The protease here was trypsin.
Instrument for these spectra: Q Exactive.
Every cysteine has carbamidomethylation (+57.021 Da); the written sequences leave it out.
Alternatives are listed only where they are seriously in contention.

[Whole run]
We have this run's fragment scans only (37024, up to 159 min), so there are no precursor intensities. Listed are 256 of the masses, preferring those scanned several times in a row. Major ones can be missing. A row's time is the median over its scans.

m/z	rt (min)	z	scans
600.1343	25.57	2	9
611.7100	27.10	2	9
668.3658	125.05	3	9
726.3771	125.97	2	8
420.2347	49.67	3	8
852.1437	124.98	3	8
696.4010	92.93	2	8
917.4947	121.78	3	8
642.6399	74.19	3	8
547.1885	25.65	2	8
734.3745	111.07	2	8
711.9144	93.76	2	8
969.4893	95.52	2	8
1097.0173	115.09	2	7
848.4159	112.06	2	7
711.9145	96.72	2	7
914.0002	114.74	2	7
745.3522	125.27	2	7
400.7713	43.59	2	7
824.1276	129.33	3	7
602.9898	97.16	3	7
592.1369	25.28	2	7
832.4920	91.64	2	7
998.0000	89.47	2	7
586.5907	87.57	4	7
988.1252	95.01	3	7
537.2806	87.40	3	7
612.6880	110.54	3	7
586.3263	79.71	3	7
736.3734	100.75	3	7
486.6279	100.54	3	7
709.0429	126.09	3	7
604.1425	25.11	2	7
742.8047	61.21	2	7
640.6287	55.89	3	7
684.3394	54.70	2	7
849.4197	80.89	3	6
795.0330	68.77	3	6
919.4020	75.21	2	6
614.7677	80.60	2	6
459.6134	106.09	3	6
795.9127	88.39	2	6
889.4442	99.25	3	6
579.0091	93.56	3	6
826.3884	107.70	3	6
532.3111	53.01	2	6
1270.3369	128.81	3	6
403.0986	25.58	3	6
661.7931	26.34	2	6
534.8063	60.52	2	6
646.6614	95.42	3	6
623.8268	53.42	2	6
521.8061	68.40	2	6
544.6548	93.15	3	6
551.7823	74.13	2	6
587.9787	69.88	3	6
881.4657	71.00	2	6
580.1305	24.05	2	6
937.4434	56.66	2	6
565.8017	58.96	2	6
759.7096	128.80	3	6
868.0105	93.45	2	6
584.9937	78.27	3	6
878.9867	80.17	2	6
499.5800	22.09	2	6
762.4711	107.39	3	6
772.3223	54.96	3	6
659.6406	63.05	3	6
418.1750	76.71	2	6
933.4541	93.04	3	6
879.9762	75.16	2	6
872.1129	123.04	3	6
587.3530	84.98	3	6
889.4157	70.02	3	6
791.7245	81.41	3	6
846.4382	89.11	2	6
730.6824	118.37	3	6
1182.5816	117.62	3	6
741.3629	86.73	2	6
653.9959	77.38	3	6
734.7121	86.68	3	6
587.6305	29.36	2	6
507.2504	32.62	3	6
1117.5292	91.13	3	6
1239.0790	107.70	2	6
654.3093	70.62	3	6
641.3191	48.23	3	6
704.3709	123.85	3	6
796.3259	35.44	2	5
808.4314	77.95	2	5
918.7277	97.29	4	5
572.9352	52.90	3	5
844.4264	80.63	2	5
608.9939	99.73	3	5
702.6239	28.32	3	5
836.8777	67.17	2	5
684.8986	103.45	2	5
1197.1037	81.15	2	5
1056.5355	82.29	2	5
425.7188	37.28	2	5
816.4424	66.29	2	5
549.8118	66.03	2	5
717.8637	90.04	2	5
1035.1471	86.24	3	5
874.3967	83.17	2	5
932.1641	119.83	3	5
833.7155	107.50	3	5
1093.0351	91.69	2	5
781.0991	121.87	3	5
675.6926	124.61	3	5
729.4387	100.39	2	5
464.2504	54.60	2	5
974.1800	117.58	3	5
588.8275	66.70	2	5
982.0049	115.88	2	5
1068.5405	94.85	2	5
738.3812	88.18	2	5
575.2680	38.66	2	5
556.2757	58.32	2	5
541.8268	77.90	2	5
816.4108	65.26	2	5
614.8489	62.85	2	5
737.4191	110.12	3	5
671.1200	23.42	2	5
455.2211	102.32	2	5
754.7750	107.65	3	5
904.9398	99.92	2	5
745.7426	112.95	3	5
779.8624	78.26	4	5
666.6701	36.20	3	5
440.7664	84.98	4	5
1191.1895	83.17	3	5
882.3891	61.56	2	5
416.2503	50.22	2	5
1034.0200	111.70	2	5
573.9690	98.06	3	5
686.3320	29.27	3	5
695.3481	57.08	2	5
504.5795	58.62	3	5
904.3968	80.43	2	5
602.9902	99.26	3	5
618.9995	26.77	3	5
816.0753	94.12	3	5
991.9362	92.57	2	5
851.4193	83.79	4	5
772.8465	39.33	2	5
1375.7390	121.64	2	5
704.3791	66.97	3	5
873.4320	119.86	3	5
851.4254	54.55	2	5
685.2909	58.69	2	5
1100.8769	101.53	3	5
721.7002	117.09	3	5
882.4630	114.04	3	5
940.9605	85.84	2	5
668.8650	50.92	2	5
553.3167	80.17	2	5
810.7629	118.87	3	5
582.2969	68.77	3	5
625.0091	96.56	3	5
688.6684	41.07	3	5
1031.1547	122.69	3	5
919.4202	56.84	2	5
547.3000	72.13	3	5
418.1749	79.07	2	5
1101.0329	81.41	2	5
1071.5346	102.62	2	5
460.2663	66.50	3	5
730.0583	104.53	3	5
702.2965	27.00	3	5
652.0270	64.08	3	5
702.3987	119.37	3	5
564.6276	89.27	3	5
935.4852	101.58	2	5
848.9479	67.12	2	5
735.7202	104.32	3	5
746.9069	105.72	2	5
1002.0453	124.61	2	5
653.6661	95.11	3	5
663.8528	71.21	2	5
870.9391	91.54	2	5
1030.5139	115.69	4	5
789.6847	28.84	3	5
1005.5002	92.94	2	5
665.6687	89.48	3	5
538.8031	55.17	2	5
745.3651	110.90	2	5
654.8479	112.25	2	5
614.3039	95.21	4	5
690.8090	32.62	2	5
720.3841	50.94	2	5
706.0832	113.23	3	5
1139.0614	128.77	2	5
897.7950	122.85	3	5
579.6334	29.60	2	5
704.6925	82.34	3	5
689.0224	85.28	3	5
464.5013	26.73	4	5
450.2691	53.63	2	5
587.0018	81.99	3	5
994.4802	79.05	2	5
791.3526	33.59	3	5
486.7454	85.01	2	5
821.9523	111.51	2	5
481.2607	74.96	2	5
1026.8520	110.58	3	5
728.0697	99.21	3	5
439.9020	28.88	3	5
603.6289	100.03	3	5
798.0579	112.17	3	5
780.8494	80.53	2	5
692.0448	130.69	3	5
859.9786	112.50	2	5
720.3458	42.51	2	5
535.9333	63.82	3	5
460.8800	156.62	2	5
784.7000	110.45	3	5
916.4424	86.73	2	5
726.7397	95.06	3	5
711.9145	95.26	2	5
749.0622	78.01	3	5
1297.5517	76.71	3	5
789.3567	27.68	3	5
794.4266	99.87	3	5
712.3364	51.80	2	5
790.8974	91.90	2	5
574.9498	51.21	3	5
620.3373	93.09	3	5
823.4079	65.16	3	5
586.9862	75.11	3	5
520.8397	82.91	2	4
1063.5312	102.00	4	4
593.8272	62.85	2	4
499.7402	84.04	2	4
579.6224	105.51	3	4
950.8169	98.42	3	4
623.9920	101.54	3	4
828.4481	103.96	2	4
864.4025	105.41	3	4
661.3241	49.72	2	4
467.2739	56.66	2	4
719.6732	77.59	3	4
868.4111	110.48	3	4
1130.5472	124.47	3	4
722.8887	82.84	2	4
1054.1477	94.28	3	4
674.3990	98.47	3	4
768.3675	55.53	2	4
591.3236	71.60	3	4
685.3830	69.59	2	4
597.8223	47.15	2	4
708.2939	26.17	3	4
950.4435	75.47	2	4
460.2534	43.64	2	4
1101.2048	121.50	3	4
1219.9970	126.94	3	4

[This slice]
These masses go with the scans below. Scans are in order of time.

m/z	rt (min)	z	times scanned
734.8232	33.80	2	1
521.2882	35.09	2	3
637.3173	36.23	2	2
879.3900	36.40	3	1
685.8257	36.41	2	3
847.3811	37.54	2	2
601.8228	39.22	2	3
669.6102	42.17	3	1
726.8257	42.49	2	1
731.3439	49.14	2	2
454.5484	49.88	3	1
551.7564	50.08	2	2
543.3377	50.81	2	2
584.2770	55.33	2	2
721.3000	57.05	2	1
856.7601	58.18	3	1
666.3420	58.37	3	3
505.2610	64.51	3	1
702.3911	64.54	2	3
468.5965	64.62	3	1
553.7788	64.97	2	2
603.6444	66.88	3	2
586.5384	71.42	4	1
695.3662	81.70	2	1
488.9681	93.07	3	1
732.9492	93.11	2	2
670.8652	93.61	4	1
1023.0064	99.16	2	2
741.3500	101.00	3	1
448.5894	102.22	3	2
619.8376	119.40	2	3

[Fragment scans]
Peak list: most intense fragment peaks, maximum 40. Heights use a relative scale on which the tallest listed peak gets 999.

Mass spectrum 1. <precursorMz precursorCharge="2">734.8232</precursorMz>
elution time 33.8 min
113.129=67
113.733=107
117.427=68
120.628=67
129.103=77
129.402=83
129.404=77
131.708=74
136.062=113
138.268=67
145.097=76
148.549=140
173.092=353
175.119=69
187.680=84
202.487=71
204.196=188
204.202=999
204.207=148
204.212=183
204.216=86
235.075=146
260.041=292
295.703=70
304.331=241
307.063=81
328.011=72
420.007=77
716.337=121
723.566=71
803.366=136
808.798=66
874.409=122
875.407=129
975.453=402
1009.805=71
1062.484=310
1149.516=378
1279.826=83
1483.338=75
Proposed peptide: TAM[+15.9949]SSTASNYYTR
Confidence in the match: 99%
Identified fragments:
113.129=67 "?"
113.733=107 "?"
117.427=68 "?"
120.628=67 "?"
129.103=77 "?"
129.402=83 "?"
129.404=77 "?"
131.708=74 "?"
136.062=113 "?"
138.268=67 "?"
145.097=76 "a2"
148.549=140 "?"
173.092=353 "b2"
175.119=69 "y1"
187.680=84 "?"
202.487=71 "?"
204.196=188 "?"
204.202=999 "?"
204.207=148 "?"
204.212=183 "?"
204.216=86 "?"
235.075=146 "?"
260.041=292 "?"
295.703=70 "?"
304.331=241 "?"
307.063=81 "?"
328.011=72 "?"
420.007=77 "?"
716.337=121 "y5"
723.566=71 "?"
803.366=136 "y6"
808.798=66 "?"
874.409=122 "y7"
875.407=129 "y7 isotope"
975.453=402 "y8"
1009.805=71 "?"
1062.484=310 "y9"
1149.516=378 "y10"
1279.826=83 "?"
1483.338=75 "?"

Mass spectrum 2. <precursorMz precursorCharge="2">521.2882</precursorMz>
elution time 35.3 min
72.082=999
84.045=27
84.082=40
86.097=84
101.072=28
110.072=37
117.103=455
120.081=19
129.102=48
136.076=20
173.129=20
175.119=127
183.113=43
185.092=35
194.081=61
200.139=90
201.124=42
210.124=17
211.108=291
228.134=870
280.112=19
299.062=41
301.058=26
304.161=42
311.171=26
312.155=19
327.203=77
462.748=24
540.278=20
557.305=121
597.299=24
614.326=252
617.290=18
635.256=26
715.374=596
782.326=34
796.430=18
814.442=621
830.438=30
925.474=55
Proposed peptide: VQVTGPGVER
Confidence in the match: 99%
Identified fragments:
72.082=999 "immonium V"
84.045=27 "immonium E-H2O"
84.082=40 "?"
86.097=84 "?"
101.072=28 "immonium Q"
110.072=37 "?"
117.103=455 "?"
120.081=19 "?"
129.102=48 "?"
136.076=20 "?"
173.129=20 "internal VT-CO"
175.119=127 "y1"
183.113=43 "internal VT-H2O"
185.092=35 "?"
194.081=61 "?"
200.139=90 "a2"
201.124=42 "internal VT"
210.124=17 "b2-H2O"
211.108=291 "b2-NH3"
228.134=870 "b2"
280.112=19 "?"
299.062=41 "?"
301.058=26 "?"
304.161=42 "y2"
311.171=26 "internal GPGV"
312.155=19 "?"
327.203=77 "b3"
462.748=24 "y9-H2O^2"
540.278=20 "y5-NH3"
557.305=121 "y5"
597.299=24 "y6-NH3"
614.326=252 "y6"
617.290=18 "?"
635.256=26 "?"
715.374=596 "y7"
782.326=34 "?"
796.430=18 "y8-H2O"
814.442=621 "y8"
830.438=30 "?"
925.474=55 "y9-NH3"

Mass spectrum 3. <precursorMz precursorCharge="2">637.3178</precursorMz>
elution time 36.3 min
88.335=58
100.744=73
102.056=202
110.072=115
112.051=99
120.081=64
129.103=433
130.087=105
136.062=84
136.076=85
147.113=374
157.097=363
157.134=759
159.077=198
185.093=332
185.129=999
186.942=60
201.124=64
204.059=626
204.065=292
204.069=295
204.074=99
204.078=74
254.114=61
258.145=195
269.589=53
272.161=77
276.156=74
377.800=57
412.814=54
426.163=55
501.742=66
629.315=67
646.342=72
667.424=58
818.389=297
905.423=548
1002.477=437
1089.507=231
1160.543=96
Proposed peptide: IASPSGDQELEK
Confidence in the match: 99%
Identified fragments:
88.335=58 "?"
100.744=73 "?"
102.056=202 "immonium E"
110.072=115 "?"
112.051=99 "?"
120.081=64 "?"
129.103=433 "y1-H2O"
130.087=105 "y1-NH3"
136.062=84 "?"
136.076=85 "?"
147.113=374 "y1"
157.097=363 "internal SP-CO"
157.134=759 "a2"
159.077=198 "internal AS"
185.093=332 "internal SP"
185.129=999 "b2"
186.942=60 "?"
201.124=64 "?"
204.059=626 "?"
204.065=292 "?"
204.069=295 "?"
204.074=99 "?"
204.078=74 "?"
254.114=61 "?"
258.145=195 "y2-H2O"
269.589=53 "?"
272.161=77 "b3"
276.156=74 "y2"
377.800=57 "?"
412.814=54 "?"
426.163=55 "?"
501.742=66 "y9^2"
629.315=67 "y5-NH3"
646.342=72 "y5"
667.424=58 "?"
818.389=297 "y7"
905.423=548 "y8"
1002.477=437 "y9"
1089.507=231 "y10"
1160.543=96 "y11"

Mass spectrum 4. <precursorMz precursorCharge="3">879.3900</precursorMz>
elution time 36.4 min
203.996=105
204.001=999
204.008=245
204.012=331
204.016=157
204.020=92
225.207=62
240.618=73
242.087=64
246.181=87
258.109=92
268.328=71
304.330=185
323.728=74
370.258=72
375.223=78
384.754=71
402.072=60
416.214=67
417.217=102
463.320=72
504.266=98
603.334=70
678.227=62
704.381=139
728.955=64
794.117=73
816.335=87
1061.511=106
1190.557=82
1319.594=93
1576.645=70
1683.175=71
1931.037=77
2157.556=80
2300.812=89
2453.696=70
Proposed peptide: GDKEQEEANSTQEEDNQTVEEVK
Confidence in the match: 90%
Identified fragments:
203.996=105 "?"
204.001=999 "?"
204.008=245 "?"
204.012=331 "?"
204.016=157 "?"
204.020=92 "?"
225.207=62 "?"
240.618=73 "?"
242.087=64 "?"
246.181=87 "y2"
258.109=92 "?"
268.328=71 "?"
304.330=185 "?"
323.728=74 "?"
370.258=72 "?"
375.223=78 "y3"
384.754=71 "?"
402.072=60 "?"
416.214=67 "?"
417.217=102 "?"
463.320=72 "?"
504.266=98 "y4"
603.334=70 "y5"
678.227=62 "?"
704.381=139 "y6"
728.955=64 "?"
794.117=73 "?"
816.335=87 "b7"
1061.511=106 "y9"
1190.557=82 "y10"
1319.594=93 "y11"
1576.645=70 "?"
1683.175=71 "?"
1931.037=77 "?"
2157.556=80 "?"
2300.812=89 "?"
2453.696=70 "?"

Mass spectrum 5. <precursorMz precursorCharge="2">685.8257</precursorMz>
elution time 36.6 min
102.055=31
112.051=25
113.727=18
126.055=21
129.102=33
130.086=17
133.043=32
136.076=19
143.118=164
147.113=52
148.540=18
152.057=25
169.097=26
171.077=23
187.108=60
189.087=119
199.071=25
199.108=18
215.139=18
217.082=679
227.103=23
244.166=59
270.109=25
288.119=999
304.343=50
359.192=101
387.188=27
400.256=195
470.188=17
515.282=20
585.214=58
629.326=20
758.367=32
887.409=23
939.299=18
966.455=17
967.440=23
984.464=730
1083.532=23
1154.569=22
Proposed peptide: SEAVPEENDGPVK
Confidence in the match: 99%
Identified fragments:
102.055=31 "immonium E"
112.051=25 "?"
113.727=18 "?"
126.055=21 "?"
129.102=33 "y1-H2O"
130.086=17 "y1-NH3"
133.043=32 "?"
136.076=19 "?"
143.118=164 "?"
147.113=52 "y1"
148.540=18 "?"
152.057=25 "?"
169.097=26 "?"
171.077=23 "?"
187.108=60 "?"
189.087=119 "a2"
199.071=25 "b2-H2O"
199.108=18 "internal PE-CO"
215.139=18 "?"
217.082=679 "b2"
227.103=23 "internal PE"
244.166=59 "?"
270.109=25 "b3-H2O"
288.119=999 "b3"
304.343=50 "?"
359.192=101 "a4"
387.188=27 "b4"
400.256=195 "y4"
470.188=17 "internal PEEN"
515.282=20 "y5"
585.214=58 "internal PEEND"
629.326=20 "y6"
758.367=32 "y7"
887.409=23 "y8"
939.299=18 "?"
966.455=17 "y9-H2O"
967.440=23 "y9-NH3"
984.464=730 "y9"
1083.532=23 "y10"
1154.569=22 "y11"

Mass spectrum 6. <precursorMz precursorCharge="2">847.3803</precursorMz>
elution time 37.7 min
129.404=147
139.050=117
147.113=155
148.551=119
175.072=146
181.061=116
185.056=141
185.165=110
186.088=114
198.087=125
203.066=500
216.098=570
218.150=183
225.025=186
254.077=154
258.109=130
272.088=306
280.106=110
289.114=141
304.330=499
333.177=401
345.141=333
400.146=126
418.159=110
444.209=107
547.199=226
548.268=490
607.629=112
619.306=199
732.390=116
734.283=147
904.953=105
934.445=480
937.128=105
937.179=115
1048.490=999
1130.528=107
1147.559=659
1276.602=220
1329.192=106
Proposed peptide: DSSQEVNSDLASQDAK
Confidence in the match: 99%
Identified fragments:
129.404=147 "?"
139.050=117 "?"
147.113=155 "y1"
148.551=119 "?"
175.072=146 "a2"
181.061=116 "?"
185.056=141 "b2-H2O"
185.165=110 "?"
186.088=114 "?"
198.087=125 "internal SQ-H2O"
203.066=500 "b2"
216.098=570 "internal SQ"
218.150=183 "y2"
225.025=186 "?"
254.077=154 "?"
258.109=130 "internal QE"
272.088=306 "b3-H2O"
280.106=110 "?"
289.114=141 "?"
304.330=499 "?"
333.177=401 "y3"
345.141=333 "internal SQE"
400.146=126 "b4-H2O"
418.159=110 "b4"
444.209=107 "y4-NH3"
547.199=226 "b5"
548.268=490 "y5"
607.629=112 "?"
619.306=199 "y6"
732.390=116 "y7"
734.283=147 "?"
904.953=105 "?"
934.445=480 "y9"
937.128=105 "?"
937.179=115 "?"
1048.490=999 "y10"
1130.528=107 "y11-NH3"
1147.559=659 "y11"
1276.602=220 "y12"
1329.192=106 "?"

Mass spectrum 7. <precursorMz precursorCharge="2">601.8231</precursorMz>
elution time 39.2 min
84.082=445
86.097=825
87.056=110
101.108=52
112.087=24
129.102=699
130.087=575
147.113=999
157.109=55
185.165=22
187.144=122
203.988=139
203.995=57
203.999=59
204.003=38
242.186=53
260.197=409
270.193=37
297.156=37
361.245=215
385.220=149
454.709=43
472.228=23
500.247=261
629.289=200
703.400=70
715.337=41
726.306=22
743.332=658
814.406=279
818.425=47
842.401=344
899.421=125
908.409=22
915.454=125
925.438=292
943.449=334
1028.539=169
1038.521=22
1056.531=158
Proposed peptide: RLDDENVTLK
Confidence in the match: 99%
Identified fragments:
84.082=445 "immonium K-NH3"
86.097=825 "immonium L/I"
87.056=110 "immonium N"
101.108=52 "immonium K"
112.087=24 "immonium R-NH3"
129.102=699 "y1-H2O"
130.087=575 "y1-NH3"
147.113=999 "y1"
157.109=55 "?"
185.165=22 "?"
187.144=122 "?"
203.988=139 "?"
203.995=57 "?"
203.999=59 "?"
204.003=38 "?"
242.186=53 "y2-H2O"
260.197=409 "y2"
270.193=37 "b2"
297.156=37 "?"
361.245=215 "y3"
385.220=149 "b3"
454.709=43 "?"
472.228=23 "b8^2"
500.247=261 "b4"
629.289=200 "b5"
703.400=70 "y6"
715.337=41 "a6"
726.306=22 "b6-NH3"
743.332=658 "b6"
814.406=279 "a7"
818.425=47 "y7"
842.401=344 "b7"
899.421=125 "?"
908.409=22 "?"
915.454=125 "a8"
925.438=292 "b8-H2O"
943.449=334 "b8"
1028.539=169 "a9"
1038.521=22 "b9-H2O"
1056.531=158 "b9"

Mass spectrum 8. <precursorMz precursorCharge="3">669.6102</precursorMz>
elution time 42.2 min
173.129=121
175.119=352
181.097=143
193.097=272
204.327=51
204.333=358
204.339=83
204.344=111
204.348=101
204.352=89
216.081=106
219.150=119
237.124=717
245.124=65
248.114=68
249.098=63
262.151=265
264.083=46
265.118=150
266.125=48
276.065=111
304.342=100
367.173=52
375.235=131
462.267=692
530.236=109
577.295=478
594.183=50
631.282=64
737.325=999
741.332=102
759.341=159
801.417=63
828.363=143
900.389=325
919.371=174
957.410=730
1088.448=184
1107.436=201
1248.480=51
Proposed peptide: TYQHTQCMGYCDSISR
Confidence in the match: 99%
Identified fragments:
173.129=121 "?"
175.119=352 "y1"
181.097=143 "?"
193.097=272 "?"
204.327=51 "?"
204.333=358 "?"
204.339=83 "?"
204.344=111 "?"
204.348=101 "?"
204.352=89 "?"
216.081=106 "?"
219.150=119 "?"
237.124=717 "a2"
245.124=65 "y2-NH3"
248.114=68 "?"
249.098=63 "?"
262.151=265 "y2"
264.083=46 "?"
265.118=150 "b2"
266.125=48 "internal QH"
276.065=111 "internal CD"
304.342=100 "?"
367.173=52 "internal QHT"
375.235=131 "y3"
462.267=692 "y4"
530.236=109 "b4"
577.295=478 "y5"
594.183=50 "?"
631.282=64 "b5"
737.325=999 "y6"
741.332=102 "b6-H2O"
759.341=159 "b6"
801.417=63 "?"
828.363=143 "?"
900.389=325 "y7"
919.371=174 "b7"
957.410=730 "y8"
1088.448=184 "y9"
1107.436=201 "b9"
1248.480=51 "y10"

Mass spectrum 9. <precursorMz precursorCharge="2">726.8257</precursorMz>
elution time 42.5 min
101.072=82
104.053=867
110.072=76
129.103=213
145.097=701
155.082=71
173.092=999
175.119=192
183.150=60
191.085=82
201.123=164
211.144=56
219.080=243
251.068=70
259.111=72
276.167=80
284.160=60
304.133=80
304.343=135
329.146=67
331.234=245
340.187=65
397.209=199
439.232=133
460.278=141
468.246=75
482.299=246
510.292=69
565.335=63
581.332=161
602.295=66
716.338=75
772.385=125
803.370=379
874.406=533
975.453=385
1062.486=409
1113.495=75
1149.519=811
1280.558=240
Relative to scan 1, this peptide measures about 16.00 Da lighter. Recurring here: scan 1's b2, y1, y5, y6, y7, y8, y9 and y10.
Proposed peptide: TAMSSTASNYYTR
Confidence in the match: 99%
Identified fragments:
101.072=82 "?"
104.053=867 "immonium M"
110.072=76 "?"
129.103=213 "?"
145.097=701 "a2"
155.082=71 "b2-H2O"
173.092=999 "b2"
175.119=192 "y1"
183.150=60 "?"
191.085=82 "internal MS-CO"
201.123=164 "?"
211.144=56 "?"
219.080=243 "internal MS"
251.068=70 "?"
259.111=72 "?"
276.167=80 "y2"
284.160=60 "?"
304.133=80 "b3"
304.343=135 "?"
329.146=67 "?"
331.234=245 "?"
340.187=65 "?"
397.209=199 "?"
439.232=133 "y3"
460.278=141 "?"
468.246=75 "?"
482.299=246 "?"
510.292=69 "?"
565.335=63 "?"
581.332=161 "?"
602.295=66 "y4"
716.338=75 "y5"
772.385=125 "?"
803.370=379 "y6"
874.406=533 "y7"
975.453=385 "y8"
1062.486=409 "y9"
1113.495=75 "?"
1149.519=811 "y10"
1280.558=240 "y11"

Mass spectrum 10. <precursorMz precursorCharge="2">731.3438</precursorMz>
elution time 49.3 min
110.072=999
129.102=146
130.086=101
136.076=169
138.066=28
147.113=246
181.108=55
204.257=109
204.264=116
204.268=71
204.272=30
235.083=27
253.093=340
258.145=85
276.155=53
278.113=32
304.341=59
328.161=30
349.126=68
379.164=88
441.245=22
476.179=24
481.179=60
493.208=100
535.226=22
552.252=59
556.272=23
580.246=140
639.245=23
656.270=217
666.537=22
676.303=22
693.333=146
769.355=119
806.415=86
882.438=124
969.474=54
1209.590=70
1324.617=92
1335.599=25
Proposed peptide: unidentified

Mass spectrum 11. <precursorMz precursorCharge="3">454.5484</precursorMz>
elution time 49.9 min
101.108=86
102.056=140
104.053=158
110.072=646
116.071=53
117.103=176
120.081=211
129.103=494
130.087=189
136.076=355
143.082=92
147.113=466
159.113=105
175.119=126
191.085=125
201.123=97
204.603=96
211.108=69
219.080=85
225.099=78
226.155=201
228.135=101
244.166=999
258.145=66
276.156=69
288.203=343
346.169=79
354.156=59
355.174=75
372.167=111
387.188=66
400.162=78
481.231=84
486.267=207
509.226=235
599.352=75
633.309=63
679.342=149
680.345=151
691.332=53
Proposed peptide: HSFHISMYDPK
Confidence in the match: 99%
Identified fragments:
101.108=86 "immonium K"
102.056=140 "?"
104.053=158 "immonium M"
110.072=646 "immonium H"
116.071=53 "?"
117.103=176 "?"
120.081=211 "immonium F"
129.103=494 "y1-H2O"
130.087=189 "y1-NH3"
136.076=355 "immonium Y"
143.082=92 "?"
147.113=466 "y1"
159.113=105 "?"
175.119=126 "?"
191.085=125 "internal SM-CO"
201.123=97 "internal IS"
204.603=96 "?"
211.108=69 "?"
219.080=85 "internal SM"
225.099=78 "b2"
226.155=201 "y2-H2O"
228.135=101 "?"
244.166=999 "y2"
258.145=66 "?"
276.156=69 "?"
288.203=343 "?"
346.169=79 "b6-H2O^2"
354.156=59 "b3-H2O"
355.174=75 "b6^2"
372.167=111 "b3"
387.188=66 "?"
400.162=78 "?"
481.231=84 "a4"
486.267=207 "?"
509.226=235 "b4"
599.352=75 "?"
633.309=63 "?"
679.342=149 "?"
680.345=151 "?"
691.332=53 "b6-H2O"

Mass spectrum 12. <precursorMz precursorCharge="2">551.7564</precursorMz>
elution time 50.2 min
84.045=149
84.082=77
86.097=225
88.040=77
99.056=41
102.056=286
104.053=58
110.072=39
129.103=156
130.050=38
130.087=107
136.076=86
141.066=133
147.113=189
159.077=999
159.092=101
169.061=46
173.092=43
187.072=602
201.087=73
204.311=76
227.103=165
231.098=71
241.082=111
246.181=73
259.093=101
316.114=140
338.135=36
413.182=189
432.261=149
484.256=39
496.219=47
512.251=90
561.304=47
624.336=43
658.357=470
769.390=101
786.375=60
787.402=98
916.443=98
Proposed peptide: DAEEPEWVK
Confidence in the match: 99%
Identified fragments:
84.045=149 "immonium E-H2O"
84.082=77 "immonium K-NH3"
86.097=225 "?"
88.040=77 "a1"
99.056=41 "?"
102.056=286 "immonium E"
104.053=58 "?"
110.072=39 "?"
129.103=156 "y1-H2O"
130.050=38 "?"
130.087=107 "y1-NH3"
136.076=86 "?"
141.066=133 "?"
147.113=189 "y1"
159.077=999 "a2"
159.092=101 "immonium W"
169.061=46 "b2-H2O"
173.092=43 "internal AE-CO"
187.072=602 "b2"
201.087=73 "internal AE"
204.311=76 "?"
227.103=165 "internal EP"
231.098=71 "internal EE-CO"
241.082=111 "internal EE-H2O"
246.181=73 "y2"
259.093=101 "internal EE"
316.114=140 "b3"
338.135=36 "?"
413.182=189 "internal PEW"
432.261=149 "y3"
484.256=39 "?"
496.219=47 "?"
512.251=90 "internal PEWV"
561.304=47 "y4"
624.336=43 "?"
658.357=470 "y5"
769.390=101 "y6-H2O"
786.375=60 "?"
787.402=98 "y6"
916.443=98 "y7"

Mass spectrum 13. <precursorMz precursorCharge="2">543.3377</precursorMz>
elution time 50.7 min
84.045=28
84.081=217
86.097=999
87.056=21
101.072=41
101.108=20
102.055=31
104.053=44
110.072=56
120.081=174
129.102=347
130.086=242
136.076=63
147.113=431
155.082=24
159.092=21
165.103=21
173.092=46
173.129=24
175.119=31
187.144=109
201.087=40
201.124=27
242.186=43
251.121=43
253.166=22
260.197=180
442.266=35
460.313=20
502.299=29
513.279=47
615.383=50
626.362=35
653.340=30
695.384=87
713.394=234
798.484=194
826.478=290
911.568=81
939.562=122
Proposed peptide: LRNEISILK
Confidence in the match: 99%
Identified fragments:
84.045=28 "immonium E-H2O"
84.081=217 "immonium K-NH3"
86.097=999 "immonium L/I"
87.056=21 "immonium N"
101.072=41 "?"
101.108=20 "immonium K"
102.055=31 "immonium E"
104.053=44 "?"
110.072=56 "?"
120.081=174 "?"
129.102=347 "y1-H2O"
130.086=242 "y1-NH3"
136.076=63 "?"
147.113=431 "y1"
155.082=24 "?"
159.092=21 "?"
165.103=21 "?"
173.092=46 "?"
173.129=24 "internal IS-CO"
175.119=31 "?"
187.144=109 "?"
201.087=40 "?"
201.124=27 "internal IS"
242.186=43 "y2-H2O"
251.121=43 "?"
253.166=22 "b2-NH3"
260.197=180 "y2"
442.266=35 "?"
460.313=20 "y4"
502.299=29 "?"
513.279=47 "b4"
615.383=50 "?"
626.362=35 "b5"
653.340=30 "?"
695.384=87 "b6-H2O"
713.394=234 "b6"
798.484=194 "a7"
826.478=290 "b7"
911.568=81 "a8"
939.562=122 "b8"

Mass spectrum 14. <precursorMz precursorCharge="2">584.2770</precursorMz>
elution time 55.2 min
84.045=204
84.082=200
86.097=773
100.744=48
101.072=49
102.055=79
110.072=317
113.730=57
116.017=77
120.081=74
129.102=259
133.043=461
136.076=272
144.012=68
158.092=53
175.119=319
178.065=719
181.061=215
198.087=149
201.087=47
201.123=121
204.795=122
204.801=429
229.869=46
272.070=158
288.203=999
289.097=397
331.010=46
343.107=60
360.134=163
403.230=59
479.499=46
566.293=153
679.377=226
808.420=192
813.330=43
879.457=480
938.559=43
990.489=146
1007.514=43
Proposed peptide: CQAELYDLR
Confidence in the match: 99%
Identified fragments:
84.045=204 "immonium E-H2O"
84.082=200 "?"
86.097=773 "immonium L/I"
100.744=48 "?"
101.072=49 "immonium Q"
102.055=79 "immonium E"
110.072=317 "?"
113.730=57 "?"
116.017=77 "?"
120.081=74 "?"
129.102=259 "?"
133.043=461 "a1"
136.076=272 "immonium Y"
144.012=68 "?"
158.092=53 "y1-NH3"
175.119=319 "y1"
178.065=719 "?"
181.061=215 "?"
198.087=149 "?"
201.087=47 "internal AE"
201.123=121 "?"
204.795=122 "?"
204.801=429 "?"
229.869=46 "?"
272.070=158 "b2-NH3"
288.203=999 "y2"
289.097=397 "b2"
331.010=46 "?"
343.107=60 "b3-NH3"
360.134=163 "b3"
403.230=59 "y3"
479.499=46 "?"
566.293=153 "y4"
679.377=226 "y5"
808.420=192 "y6"
813.330=43 "?"
879.457=480 "y7"
938.559=43 "?"
990.489=146 "y8-NH3"
1007.514=43 "y8"

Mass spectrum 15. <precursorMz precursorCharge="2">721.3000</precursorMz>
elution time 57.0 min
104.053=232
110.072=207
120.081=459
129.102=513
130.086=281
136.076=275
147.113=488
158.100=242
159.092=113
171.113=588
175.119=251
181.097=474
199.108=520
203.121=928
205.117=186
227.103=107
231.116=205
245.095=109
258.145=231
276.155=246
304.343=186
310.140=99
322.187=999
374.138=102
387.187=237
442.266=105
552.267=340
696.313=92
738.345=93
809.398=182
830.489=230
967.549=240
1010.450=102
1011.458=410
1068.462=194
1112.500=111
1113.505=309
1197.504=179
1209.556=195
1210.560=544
Proposed peptide: M[+15.9949]PESDQWFEEK
Confidence in the match: 99%
Identified fragments:
104.053=232 "immonium M"
110.072=207 "?"
120.081=459 "immonium F"
129.102=513 "y1-H2O"
130.086=281 "y1-NH3"
136.076=275 "?"
147.113=488 "y1"
158.100=242 "?"
159.092=113 "immonium W"
171.113=588 "?"
175.119=251 "?"
181.097=474 "b2-CH4SO"
199.108=520 "?"
203.121=928 "?"
205.117=186 "?"
227.103=107 "?"
231.116=205 "?"
245.095=109 "b2"
258.145=231 "y2-H2O"
276.155=246 "y2"
304.343=186 "?"
310.140=99 "b3-CH4SO"
322.187=999 "?"
374.138=102 "b3"
387.187=237 "y3-H2O"
442.266=105 "?"
552.267=340 "y4"
696.313=92 "?"
738.345=93 "y5"
809.398=182 "?"
830.489=230 "?"
967.549=240 "?"
1010.450=102 "?"
1011.458=410 "?"
1068.462=194 "y8"
1112.500=111 "?"
1113.505=309 "?"
1197.504=179 "y9"
1209.556=195 "?"
1210.560=544 "?"

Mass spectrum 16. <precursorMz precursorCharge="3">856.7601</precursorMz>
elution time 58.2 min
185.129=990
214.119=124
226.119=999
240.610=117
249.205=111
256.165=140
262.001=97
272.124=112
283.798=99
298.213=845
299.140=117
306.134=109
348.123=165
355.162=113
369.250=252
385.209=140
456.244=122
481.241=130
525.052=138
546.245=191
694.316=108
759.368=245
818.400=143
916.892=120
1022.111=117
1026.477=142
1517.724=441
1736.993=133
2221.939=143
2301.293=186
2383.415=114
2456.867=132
Proposed peptide: ALLAAEGAEPQPQIM[+15.9949]VDGKEEAER
Confidence in the match: 60%
Identified fragments:
185.129=990 "b2"
214.119=124 "?"
226.119=999 "internal PQ"
240.610=117 "?"
249.205=111 "?"
256.165=140 "internal LAA"
262.001=97 "?"
272.124=112 "internal AAE"
283.798=99 "?"
298.213=845 "b3"
299.140=117 "?"
306.134=109 "?"
348.123=165 "?"
355.162=113 "internal EPQ"
369.250=252 "b4"
385.209=140 "internal LAAE"
456.244=122 "?"
481.241=130 "?"
525.052=138 "?"
546.245=191 "?"
694.316=108 "?"
759.368=245 "y13^2"
818.400=143 "y7"
916.892=120 "?"
1022.111=117 "?"
1026.477=142 "?"
1517.724=441 "y13"
1736.993=133 "?"
2221.939=143 "?"
2301.293=186 "?"
2383.415=114 "?"
2456.867=132 "?"

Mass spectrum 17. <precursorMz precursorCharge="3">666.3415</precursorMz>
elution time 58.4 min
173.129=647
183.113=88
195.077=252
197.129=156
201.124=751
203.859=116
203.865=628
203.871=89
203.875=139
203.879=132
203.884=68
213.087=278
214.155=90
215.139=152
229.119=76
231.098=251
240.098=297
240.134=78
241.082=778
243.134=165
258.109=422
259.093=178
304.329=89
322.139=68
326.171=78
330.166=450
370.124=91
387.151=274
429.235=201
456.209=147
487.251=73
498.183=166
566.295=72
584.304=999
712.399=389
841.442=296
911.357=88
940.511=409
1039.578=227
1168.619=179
Proposed peptide: EEEQISIEVVEKPPNEK
Confidence in the match: 99%
Identified fragments:
173.129=647 "internal IS-CO"
183.113=88 "internal IS-H2O"
195.077=252 "?"
197.129=156 "?"
201.124=751 "internal IS"
203.859=116 "?"
203.865=628 "?"
203.871=89 "?"
203.875=139 "?"
203.879=132 "?"
203.884=68 "?"
213.087=278 "?"
214.155=90 "?"
215.139=152 "internal IE-CO"
229.119=76 "internal EV"
231.098=251 "a2"
240.098=297 "internal EQ-H2O"
240.134=78 "?"
241.082=778 "b2-H2O"
243.134=165 "internal IE"
258.109=422 "internal EQ"
259.093=178 "b2"
304.329=89 "?"
322.139=68 "?"
326.171=78 "?"
330.166=450 "internal SIE"
370.124=91 "b3-H2O"
387.151=274 "internal EEQ"
429.235=201 "internal SIEV"
456.209=147 "?"
487.251=73 "y4"
498.183=166 "b4-H2O"
566.295=72 "y5-H2O"
584.304=999 "y5"
712.399=389 "y6"
841.442=296 "y7"
911.357=88 "?"
940.511=409 "y8"
1039.578=227 "y9"
1168.619=179 "y10"

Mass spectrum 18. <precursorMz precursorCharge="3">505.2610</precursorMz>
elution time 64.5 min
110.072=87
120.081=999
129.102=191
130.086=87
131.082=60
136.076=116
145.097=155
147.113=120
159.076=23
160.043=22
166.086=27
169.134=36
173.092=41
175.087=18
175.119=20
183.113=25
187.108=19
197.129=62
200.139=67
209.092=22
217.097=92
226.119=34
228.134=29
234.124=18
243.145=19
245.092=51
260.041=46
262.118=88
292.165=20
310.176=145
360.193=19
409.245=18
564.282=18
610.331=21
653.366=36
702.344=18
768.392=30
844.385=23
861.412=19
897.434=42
Proposed peptide: FNINKEDFPVYK
Confidence in the match: 99%
Identified fragments:
110.072=87 "?"
120.081=999 "immonium F"
129.102=191 "y1-H2O"
130.086=87 "y1-NH3"
131.082=60 "?"
136.076=116 "immonium Y"
145.097=155 "?"
147.113=120 "y1"
159.076=23 "?"
160.043=22 "?"
166.086=27 "?"
169.134=36 "internal PV-CO"
173.092=41 "?"
175.087=18 "?"
175.119=20 "?"
183.113=25 "?"
187.108=19 "?"
197.129=62 "internal PV"
200.139=67 "internal NI-CO"
209.092=22 "?"
217.097=92 "?"
226.119=34 "?"
228.134=29 "internal NI"
234.124=18 "a2"
243.145=19 "internal NK"
245.092=51 "b2-NH3"
260.041=46 "?"
262.118=88 "b2"
292.165=20 "y2-H2O"
310.176=145 "y2"
360.193=19 "internal PVY"
409.245=18 "y3"
564.282=18 "?"
610.331=21 "?"
653.366=36 "y5"
702.344=18 "?"
768.392=30 "y6"
844.385=23 "b7-NH3"
861.412=19 "b7"
897.434=42 "y7"

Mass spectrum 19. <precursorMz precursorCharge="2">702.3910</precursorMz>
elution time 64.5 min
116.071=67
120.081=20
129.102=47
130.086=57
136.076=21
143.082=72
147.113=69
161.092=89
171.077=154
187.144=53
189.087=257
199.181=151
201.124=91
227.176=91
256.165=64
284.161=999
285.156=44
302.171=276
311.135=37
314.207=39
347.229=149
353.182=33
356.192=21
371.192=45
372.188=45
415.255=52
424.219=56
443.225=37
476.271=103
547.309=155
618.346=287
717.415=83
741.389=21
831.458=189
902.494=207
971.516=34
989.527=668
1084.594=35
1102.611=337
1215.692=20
Proposed peptide: STILSANVAAESLK
Confidence in the match: 99%
Identified fragments:
116.071=67 "?"
120.081=20 "?"
129.102=47 "y1-H2O"
130.086=57 "y1-NH3"
136.076=21 "?"
143.082=72 "internal AA"
147.113=69 "y1"
161.092=89 "a2"
171.077=154 "b2-H2O"
187.144=53 "?"
189.087=257 "b2"
199.181=151 "internal IL-CO"
201.124=91 "internal LS"
227.176=91 "internal IL"
256.165=64 "?"
284.161=999 "b3-H2O"
285.156=44 "internal ANV"
302.171=276 "b3"
311.135=37 "?"
314.207=39 "internal ILS"
347.229=149 "y3"
353.182=33 "?"
356.192=21 "internal ANVA"
371.192=45 "internal VAAE"
372.188=45 "internal SANV"
415.255=52 "b4"
424.219=56 "?"
443.225=37 "?"
476.271=103 "y4"
547.309=155 "y5"
618.346=287 "y6"
717.415=83 "y7"
741.389=21 "?"
831.458=189 "y8"
902.494=207 "y9"
971.516=34 "y10-H2O"
989.527=668 "y10"
1084.594=35 "y11-H2O"
1102.611=337 "y11"
1215.692=20 "y12"

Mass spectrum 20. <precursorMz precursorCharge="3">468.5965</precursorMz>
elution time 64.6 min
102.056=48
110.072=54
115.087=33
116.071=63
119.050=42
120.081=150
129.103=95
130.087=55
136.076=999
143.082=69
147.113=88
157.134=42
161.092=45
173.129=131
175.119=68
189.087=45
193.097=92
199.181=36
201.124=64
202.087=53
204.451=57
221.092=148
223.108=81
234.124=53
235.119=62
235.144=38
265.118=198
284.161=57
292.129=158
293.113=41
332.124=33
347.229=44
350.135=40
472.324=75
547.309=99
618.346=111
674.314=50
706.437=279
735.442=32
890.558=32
The same neutral mass as scan 19, in a different charge state and at about the same time. Recurring here: that scan's b2, y1, y3, y5 and y6.
Proposed peptide: STILSANVAAESLK
Confidence in the match: 90%
Identified fragments:
102.056=48 "immonium E"
110.072=54 "?"
115.087=33 "?"
116.071=63 "?"
119.050=42 "?"
120.081=150 "?"
129.103=95 "y1-H2O"
130.087=55 "y1-NH3"
136.076=999 "?"
143.082=69 "?"
147.113=88 "y1"
157.134=42 "?"
161.092=45 "a2"
173.129=131 "?"
175.119=68 "?"
189.087=45 "b2"
193.097=92 "?"
199.181=36 "?"
201.124=64 "?"
202.087=53 "?"
204.451=57 "?"
221.092=148 "?"
223.108=81 "?"
234.124=53 "?"
235.119=62 "?"
235.144=38 "?"
265.118=198 "?"
284.161=57 "b3-H2O"
292.129=158 "?"
293.113=41 "?"
332.124=33 "?"
347.229=44 "y3"
350.135=40 "?"
472.324=75 "?"
547.309=99 "y5"
618.346=111 "y6"
674.314=50 "?"
706.437=279 "?"
735.442=32 "?"
890.558=32 "?"

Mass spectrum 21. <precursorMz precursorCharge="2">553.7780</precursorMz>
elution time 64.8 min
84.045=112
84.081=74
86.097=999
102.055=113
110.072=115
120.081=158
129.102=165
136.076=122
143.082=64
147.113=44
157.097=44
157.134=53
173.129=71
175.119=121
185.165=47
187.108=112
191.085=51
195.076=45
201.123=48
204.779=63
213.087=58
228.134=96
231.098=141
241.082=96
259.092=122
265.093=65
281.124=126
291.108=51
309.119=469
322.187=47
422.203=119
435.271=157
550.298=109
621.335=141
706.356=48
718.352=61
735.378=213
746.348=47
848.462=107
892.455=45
Proposed peptide: EEINADLFR
Confidence in the match: 99%
Identified fragments:
84.045=112 "immonium E-H2O"
84.081=74 "?"
86.097=999 "immonium L/I"
102.055=113 "a1"
110.072=115 "?"
120.081=158 "immonium F"
129.102=165 "?"
136.076=122 "?"
143.082=64 "?"
147.113=44 "?"
157.097=44 "?"
157.134=53 "?"
173.129=71 "?"
175.119=121 "y1"
185.165=47 "?"
187.108=112 "?"
191.085=51 "?"
195.076=45 "?"
201.123=48 "?"
204.779=63 "?"
213.087=58 "?"
228.134=96 "internal IN"
231.098=141 "a2"
241.082=96 "b2-H2O"
259.092=122 "b2"
265.093=65 "?"
281.124=126 "?"
291.108=51 "?"
309.119=469 "?"
322.187=47 "y2"
422.203=119 "?"
435.271=157 "y3"
550.298=109 "y4"
621.335=141 "y5"
706.356=48 "?"
718.352=61 "y6-NH3"
735.378=213 "y6"
746.348=47 "?"
848.462=107 "y7"
892.455=45 "?"

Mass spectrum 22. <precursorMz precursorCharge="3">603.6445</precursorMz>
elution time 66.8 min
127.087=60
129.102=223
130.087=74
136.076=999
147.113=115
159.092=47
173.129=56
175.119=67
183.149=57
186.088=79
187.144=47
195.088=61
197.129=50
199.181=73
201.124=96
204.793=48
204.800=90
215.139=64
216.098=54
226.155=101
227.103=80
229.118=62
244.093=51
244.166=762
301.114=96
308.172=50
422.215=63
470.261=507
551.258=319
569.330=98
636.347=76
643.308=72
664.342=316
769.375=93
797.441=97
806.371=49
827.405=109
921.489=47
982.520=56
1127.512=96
Proposed peptide: HGLNELYGQDLVPEPK
Confidence in the match: 99%
Identified fragments:
127.087=60 "?"
129.102=223 "y1-H2O"
130.087=74 "y1-NH3"
136.076=999 "immonium Y"
147.113=115 "y1"
159.092=47 "?"
173.129=56 "?"
175.119=67 "?"
183.149=57 "?"
186.088=79 "internal GQ"
187.144=47 "?"
195.088=61 "b2"
197.129=50 "internal VP"
199.181=73 "?"
201.124=96 "internal DL-CO"
204.793=48 "?"
204.800=90 "?"
215.139=64 "?"
216.098=54 "internal NE-CO"
226.155=101 "y2-H2O"
227.103=80 "internal PE"
229.118=62 "internal DL"
244.093=51 "internal NE"
244.166=762 "y2"
301.114=96 "internal GQD"
308.172=50 "b3"
422.215=63 "b4"
470.261=507 "y4"
551.258=319 "b5"
569.330=98 "y5"
636.347=76 "a6"
643.308=72 "?"
664.342=316 "b6"
769.375=93 "?"
797.441=97 "y7"
806.371=49 "?"
827.405=109 "b7"
921.489=47 "?"
982.520=56 "y9"
1127.512=96 "b10"

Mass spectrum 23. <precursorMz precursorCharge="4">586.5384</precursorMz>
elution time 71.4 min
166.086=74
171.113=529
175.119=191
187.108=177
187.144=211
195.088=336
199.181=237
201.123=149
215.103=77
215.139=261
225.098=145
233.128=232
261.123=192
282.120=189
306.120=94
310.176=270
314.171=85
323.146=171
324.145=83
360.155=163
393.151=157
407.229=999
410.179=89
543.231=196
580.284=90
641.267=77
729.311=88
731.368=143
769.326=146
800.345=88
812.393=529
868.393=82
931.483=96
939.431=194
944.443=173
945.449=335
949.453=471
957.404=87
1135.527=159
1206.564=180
Proposed peptide: AVQGHSPFDVVAWHGNYAPYK
Confidence in the match: 90%
Identified fragments:
166.086=74 "?"
171.113=529 "b2"
175.119=191 "?"
187.108=177 "internal DV-CO"
187.144=211 "?"
195.088=336 "internal GH"
199.181=237 "?"
201.123=149 "?"
215.103=77 "internal DV"
215.139=261 "?"
225.098=145 "internal HS"
233.128=232 "internal PY-CO"
261.123=192 "internal PY"
282.120=189 "internal GHS"
306.120=94 "?"
310.176=270 "y2"
314.171=85 "internal DVV"
323.146=171 "internal QGH"
324.145=83 "internal WH"
360.155=163 "internal PFD"
393.151=157 "?"
407.229=999 "y3"
410.179=89 "internal QGHS"
543.231=196 "?"
580.284=90 "b6"
641.267=77 "?"
729.311=88 "?"
731.368=143 "?"
769.326=146 "?"
800.345=88 "?"
812.393=529 "y7"
868.393=82 "?"
931.483=96 "?"
939.431=194 "b9"
944.443=173 "?"
945.449=335 "?"
949.453=471 "y8"
957.404=87 "?"
1135.527=159 "y9"
1206.564=180 "y10"

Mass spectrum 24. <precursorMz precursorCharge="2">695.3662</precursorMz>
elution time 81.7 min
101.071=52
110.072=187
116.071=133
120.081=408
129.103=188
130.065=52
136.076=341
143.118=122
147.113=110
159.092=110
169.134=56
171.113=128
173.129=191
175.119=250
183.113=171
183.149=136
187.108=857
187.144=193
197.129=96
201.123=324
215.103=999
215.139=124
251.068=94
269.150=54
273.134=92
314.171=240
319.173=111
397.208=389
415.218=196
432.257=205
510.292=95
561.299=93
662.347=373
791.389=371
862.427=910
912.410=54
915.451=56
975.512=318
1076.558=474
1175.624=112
Proposed peptide: DVVTLAETELGSR
Confidence in the match: 99%
Identified fragments:
101.071=52 "?"
110.072=187 "?"
116.071=133 "?"
120.081=408 "?"
129.103=188 "?"
130.065=52 "?"
136.076=341 "?"
143.118=122 "internal LG-CO"
147.113=110 "?"
159.092=110 "?"
169.134=56 "?"
171.113=128 "internal LG"
173.129=191 "internal VT-CO"
175.119=250 "y1"
183.113=171 "internal VT-H2O"
183.149=136 "?"
187.108=857 "a2"
187.144=193 "internal TL-CO"
197.129=96 "internal TL-H2O"
201.123=324 "internal VT"
215.103=999 "b2"
215.139=124 "internal TL"
251.068=94 "?"
269.150=54 "?"
273.134=92 "?"
314.171=240 "b3"
319.173=111 "y3"
397.208=389 "b4-H2O"
415.218=196 "b4"
432.257=205 "y4"
510.292=95 "b5-H2O"
561.299=93 "y5"
662.347=373 "y6"
791.389=371 "y7"
862.427=910 "y8"
912.410=54 "?"
915.451=56 "?"
975.512=318 "y9"
1076.558=474 "y10"
1175.624=112 "y11"

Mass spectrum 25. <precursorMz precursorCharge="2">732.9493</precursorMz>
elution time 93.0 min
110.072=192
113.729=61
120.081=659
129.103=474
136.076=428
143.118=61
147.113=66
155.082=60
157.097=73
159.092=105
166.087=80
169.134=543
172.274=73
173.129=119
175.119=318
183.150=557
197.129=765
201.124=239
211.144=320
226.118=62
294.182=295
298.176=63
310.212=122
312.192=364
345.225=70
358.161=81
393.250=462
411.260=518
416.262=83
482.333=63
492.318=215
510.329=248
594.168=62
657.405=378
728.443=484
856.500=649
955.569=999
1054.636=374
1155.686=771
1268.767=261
Proposed peptide: VPITVVQALQAAVR
Confidence in the match: 99%
Identified fragments:
110.072=192 "?"
113.729=61 "?"
120.081=659 "?"
129.103=474 "?"
136.076=428 "?"
143.118=61 "?"
147.113=66 "?"
155.082=60 "?"
157.097=73 "?"
159.092=105 "?"
166.087=80 "?"
169.134=543 "a2"
172.274=73 "?"
173.129=119 "internal TV-CO"
175.119=318 "y1"
183.150=557 "internal PI-CO"
197.129=765 "b2"
201.124=239 "internal TV"
211.144=320 "internal PI"
226.118=62 "?"
294.182=295 "internal PIT-H2O"
298.176=63 "?"
310.212=122 "b3"
312.192=364 "internal PIT"
345.225=70 "y3"
358.161=81 "?"
393.250=462 "b4-H2O"
411.260=518 "b4"
416.262=83 "y4"
482.333=63 "a5"
492.318=215 "b5-H2O"
510.329=248 "b5"
594.168=62 "?"
657.405=378 "y6"
728.443=484 "y7"
856.500=649 "y8"
955.569=999 "y9"
1054.636=374 "y10"
1155.686=771 "y11"
1268.767=261 "y12"

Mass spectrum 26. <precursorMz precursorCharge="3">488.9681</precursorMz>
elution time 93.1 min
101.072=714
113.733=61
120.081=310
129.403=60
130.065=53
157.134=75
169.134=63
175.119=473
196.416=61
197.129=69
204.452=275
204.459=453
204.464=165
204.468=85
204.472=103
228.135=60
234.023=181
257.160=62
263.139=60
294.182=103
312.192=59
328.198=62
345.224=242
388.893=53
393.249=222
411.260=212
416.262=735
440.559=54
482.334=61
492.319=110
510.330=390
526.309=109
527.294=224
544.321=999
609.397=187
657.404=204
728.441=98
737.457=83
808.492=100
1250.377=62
Same neutral mass as scan 25, at another charge and at about the same time. The peaks in common include that scan's b2, b4, b5, y1, y3, y4, y6 and y7.
Proposed peptide: VPITVVQALQAAVR
Confidence in the match: 99%
Identified fragments:
101.072=714 "immonium Q"
113.733=61 "?"
120.081=310 "?"
129.403=60 "?"
130.065=53 "?"
157.134=75 "?"
169.134=63 "a2"
175.119=473 "y1"
196.416=61 "?"
197.129=69 "b2"
204.452=275 "?"
204.459=453 "?"
204.464=165 "?"
204.468=85 "?"
204.472=103 "?"
228.135=60 "internal VQ"
234.023=181 "?"
257.160=62 "y2-NH3"
263.139=60 "?"
294.182=103 "internal PIT-H2O"
312.192=59 "internal PIT"
328.198=62 "y3-NH3"
345.224=242 "y3"
388.893=53 "?"
393.249=222 "b4-H2O"
411.260=212 "b4"
416.262=735 "y4"
440.559=54 "?"
482.334=61 "a5"
492.319=110 "b5-H2O"
510.330=390 "b5"
526.309=109 "?"
527.294=224 "y5-NH3"
544.321=999 "y5"
609.397=187 "b6"
657.404=204 "y6"
728.441=98 "y7"
737.457=83 "b7"
808.492=100 "b8"
1250.377=62 "?"

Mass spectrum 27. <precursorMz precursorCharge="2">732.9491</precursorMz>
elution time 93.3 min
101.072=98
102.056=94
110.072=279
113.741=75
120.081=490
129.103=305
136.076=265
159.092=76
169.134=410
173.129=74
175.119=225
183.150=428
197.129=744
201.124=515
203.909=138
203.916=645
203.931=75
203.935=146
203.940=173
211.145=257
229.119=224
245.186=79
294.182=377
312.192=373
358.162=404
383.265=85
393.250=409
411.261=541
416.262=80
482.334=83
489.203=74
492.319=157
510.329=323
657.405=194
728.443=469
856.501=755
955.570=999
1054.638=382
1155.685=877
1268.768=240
Same precursor as scan 25 and at about the same time. The peaks in common include scan 25's y4, y6, y7, y8, y9, y10, y11 and y12.
Proposed peptide: VPITVVQALQAAVR
Confidence in the match: 99%
Identified fragments:
101.072=98 "immonium Q"
102.056=94 "?"
110.072=279 "?"
113.741=75 "?"
120.081=490 "?"
129.103=305 "?"
136.076=265 "?"
159.092=76 "?"
169.134=410 "a2"
173.129=74 "internal TV-CO"
175.119=225 "y1"
183.150=428 "internal PI-CO"
197.129=744 "b2"
201.124=515 "internal TV"
203.909=138 "?"
203.916=645 "?"
203.931=75 "?"
203.935=146 "?"
203.940=173 "?"
211.145=257 "internal PI"
229.119=224 "?"
245.186=79 "?"
294.182=377 "internal PIT-H2O"
312.192=373 "internal PIT"
358.162=404 "?"
383.265=85 "a4"
393.250=409 "b4-H2O"
411.261=541 "b4"
416.262=80 "y4"
482.334=83 "a5"
489.203=74 "?"
492.319=157 "b5-H2O"
510.329=323 "b5"
657.405=194 "y6"
728.443=469 "y7"
856.501=755 "y8"
955.570=999 "y9"
1054.638=382 "y10"
1155.685=877 "y11"
1268.768=240 "y12"

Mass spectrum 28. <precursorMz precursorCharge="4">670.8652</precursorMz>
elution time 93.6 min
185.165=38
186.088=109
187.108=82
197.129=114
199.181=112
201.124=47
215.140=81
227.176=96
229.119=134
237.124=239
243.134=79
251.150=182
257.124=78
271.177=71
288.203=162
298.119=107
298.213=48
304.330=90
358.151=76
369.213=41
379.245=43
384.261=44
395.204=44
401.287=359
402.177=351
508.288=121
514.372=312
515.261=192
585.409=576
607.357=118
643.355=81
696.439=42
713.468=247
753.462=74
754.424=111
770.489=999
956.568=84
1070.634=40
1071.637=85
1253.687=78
Proposed peptide: TYHLKPGTLIEWGNNWGQAILIR
Confidence in the match: 99%
Identified fragments:
185.165=38 "?"
186.088=109 "internal GQ"
187.108=82 "?"
197.129=114 "internal TL-H2O"
199.181=112 "internal LI-CO"
201.124=47 "?"
215.140=81 "internal TL"
227.176=96 "internal LI"
229.119=134 "?"
237.124=239 "a2"
243.134=79 "internal IE"
251.150=182 "internal HL"
257.124=78 "internal GQA"
271.177=71 "y2-NH3"
288.203=162 "y2"
298.119=107 "?"
298.213=48 "internal AIL"
304.330=90 "?"
358.151=76 "internal WGN"
369.213=41 "internal PGTL"
379.245=43 "internal HLK"
384.261=44 "y3-NH3"
395.204=44 "?"
401.287=359 "y3"
402.177=351 "b3"
508.288=121 "?"
514.372=312 "y4"
515.261=192 "b4"
585.409=576 "y5"
607.357=118 "?"
643.355=81 "b5"
696.439=42 "y6-NH3"
713.468=247 "y6"
753.462=74 "y7-NH3"
754.424=111 "?"
770.489=999 "y7"
956.568=84 "y8"
1070.634=40 "?"
1071.637=85 "?"
1253.687=78 "b11"

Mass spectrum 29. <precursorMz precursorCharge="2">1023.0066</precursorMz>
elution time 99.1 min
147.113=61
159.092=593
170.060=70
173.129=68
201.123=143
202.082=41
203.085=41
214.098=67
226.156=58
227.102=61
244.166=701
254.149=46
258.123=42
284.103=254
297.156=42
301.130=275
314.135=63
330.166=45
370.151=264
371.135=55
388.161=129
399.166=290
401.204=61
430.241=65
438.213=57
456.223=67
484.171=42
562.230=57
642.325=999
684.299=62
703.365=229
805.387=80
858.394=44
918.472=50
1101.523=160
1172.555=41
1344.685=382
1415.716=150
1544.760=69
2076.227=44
Proposed peptide: not identified

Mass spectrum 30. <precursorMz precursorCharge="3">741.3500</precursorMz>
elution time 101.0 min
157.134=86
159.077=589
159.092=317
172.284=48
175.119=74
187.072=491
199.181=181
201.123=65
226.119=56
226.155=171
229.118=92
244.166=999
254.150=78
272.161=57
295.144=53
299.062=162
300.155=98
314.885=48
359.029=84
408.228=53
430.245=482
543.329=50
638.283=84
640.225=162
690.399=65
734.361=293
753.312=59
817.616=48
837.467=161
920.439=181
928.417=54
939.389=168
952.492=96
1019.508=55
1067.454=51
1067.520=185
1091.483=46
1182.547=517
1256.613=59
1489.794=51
Proposed peptide: not identified

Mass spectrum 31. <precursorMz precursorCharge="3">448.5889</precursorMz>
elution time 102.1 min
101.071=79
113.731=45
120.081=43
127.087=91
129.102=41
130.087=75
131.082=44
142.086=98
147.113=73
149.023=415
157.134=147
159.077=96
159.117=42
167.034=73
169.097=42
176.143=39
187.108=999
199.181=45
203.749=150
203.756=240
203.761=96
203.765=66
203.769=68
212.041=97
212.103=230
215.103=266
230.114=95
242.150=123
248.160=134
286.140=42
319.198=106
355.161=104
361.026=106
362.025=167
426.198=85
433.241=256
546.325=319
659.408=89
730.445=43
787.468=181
Proposed peptide: DVASALGALINATK
Confidence in the match: 99%
Identified fragments:
101.071=79 "?"
113.731=45 "?"
120.081=43 "?"
127.087=91 "?"
129.102=41 "y1-H2O"
130.087=75 "y1-NH3"
131.082=44 "internal AS-CO"
142.086=98 "?"
147.113=73 "y1"
149.023=415 "?"
157.134=147 "?"
159.077=96 "internal AS"
159.117=42 "?"
167.034=73 "?"
169.097=42 "?"
176.143=39 "?"
187.108=999 "a2"
199.181=45 "?"
203.749=150 "?"
203.756=240 "?"
203.761=96 "?"
203.765=66 "?"
203.769=68 "?"
212.041=97 "?"
212.103=230 "internal ASA-H2O"
215.103=266 "b2"
230.114=95 "internal ASA"
242.150=123 "internal ALG"
248.160=134 "y2"
286.140=42 "b3"
319.198=106 "y3"
355.161=104 "b4-H2O"
361.026=106 "?"
362.025=167 "?"
426.198=85 "b5-H2O"
433.241=256 "y4"
546.325=319 "y5"
659.408=89 "y6"
730.445=43 "y7"
787.468=181 "y8"

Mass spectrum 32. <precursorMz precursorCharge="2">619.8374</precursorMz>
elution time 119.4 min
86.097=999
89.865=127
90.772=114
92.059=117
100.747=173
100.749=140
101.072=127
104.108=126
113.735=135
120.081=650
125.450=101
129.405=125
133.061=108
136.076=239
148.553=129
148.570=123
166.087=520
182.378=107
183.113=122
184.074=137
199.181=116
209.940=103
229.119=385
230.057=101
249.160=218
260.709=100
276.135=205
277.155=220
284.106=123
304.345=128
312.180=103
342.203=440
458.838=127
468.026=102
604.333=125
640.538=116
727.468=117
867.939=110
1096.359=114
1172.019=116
Proposed peptide: YLVDILLDQF
Confidence in the match: 60%
Identified fragments:
86.097=999 "immonium L/I"
89.865=127 "?"
90.772=114 "?"
92.059=117 "?"
100.747=173 "?"
100.749=140 "?"
101.072=127 "immonium Q"
104.108=126 "?"
113.735=135 "?"
120.081=650 "immonium F"
125.450=101 "?"
129.405=125 "?"
133.061=108 "?"
136.076=239 "immonium Y"
148.553=129 "?"
148.570=123 "?"
166.087=520 "y1"
182.378=107 "?"
183.113=122 "?"
184.074=137 "?"
199.181=116 "?"
209.940=103 "?"
229.119=385 "?"
230.057=101 "?"
249.160=218 "a2"
260.709=100 "?"
276.135=205 "y2-H2O"
277.155=220 "b2"
284.106=123 "?"
304.345=128 "?"
312.180=103 "?"
342.203=440 "internal DIL"
458.838=127 "?"
468.026=102 "?"
604.333=125 "b5"
640.538=116 "?"
727.468=117 "?"
867.939=110 "?"
1096.359=114 "?"
1172.019=116 "?"

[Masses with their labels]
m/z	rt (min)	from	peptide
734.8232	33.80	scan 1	TAM[+15.9949]SSTASNYYTR
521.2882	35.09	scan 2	VQVTGPGVER
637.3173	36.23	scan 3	IASPSGDQELEK
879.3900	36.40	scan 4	GDKEQEEANSTQEEDNQTVEEVK
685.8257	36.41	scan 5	SEAVPEENDGPVK
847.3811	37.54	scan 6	DSSQEVNSDLASQDAK
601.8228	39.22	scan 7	RLDDENVTLK
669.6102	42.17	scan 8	TYQHTQCMGYCDSISR
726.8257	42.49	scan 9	TAMSSTASNYYTR
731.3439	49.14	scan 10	unknown
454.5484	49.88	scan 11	HSFHISMYDPK
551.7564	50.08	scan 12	DAEEPEWVK
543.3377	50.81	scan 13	LRNEISILK
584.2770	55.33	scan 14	CQAELYDLR
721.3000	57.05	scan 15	M[+15.9949]PESDQWFEEK
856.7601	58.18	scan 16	ALLAAEGAEPQPQIM[+15.9949]VDGKEEAER (uncertain)
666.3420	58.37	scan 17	EEEQISIEVVEKPPNEK
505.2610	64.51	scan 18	FNINKEDFPVYK
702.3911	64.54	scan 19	STILSANVAAESLK
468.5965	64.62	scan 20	STILSANVAAESLK
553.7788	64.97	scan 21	EEINADLFR
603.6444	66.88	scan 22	HGLNELYGQDLVPEPK
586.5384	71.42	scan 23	AVQGHSPFDVVAWHGNYAPYK
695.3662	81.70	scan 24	DVVTLAETELGSR
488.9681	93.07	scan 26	VPITVVQALQAAVR
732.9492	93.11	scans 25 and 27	VPITVVQALQAAVR
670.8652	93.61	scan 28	TYHLKPGTLIEWGNNWGQAILIR
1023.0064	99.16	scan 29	unknown
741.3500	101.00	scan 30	unknown
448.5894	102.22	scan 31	DVASALGALINATK
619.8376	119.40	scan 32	YLVDILLDQF (uncertain)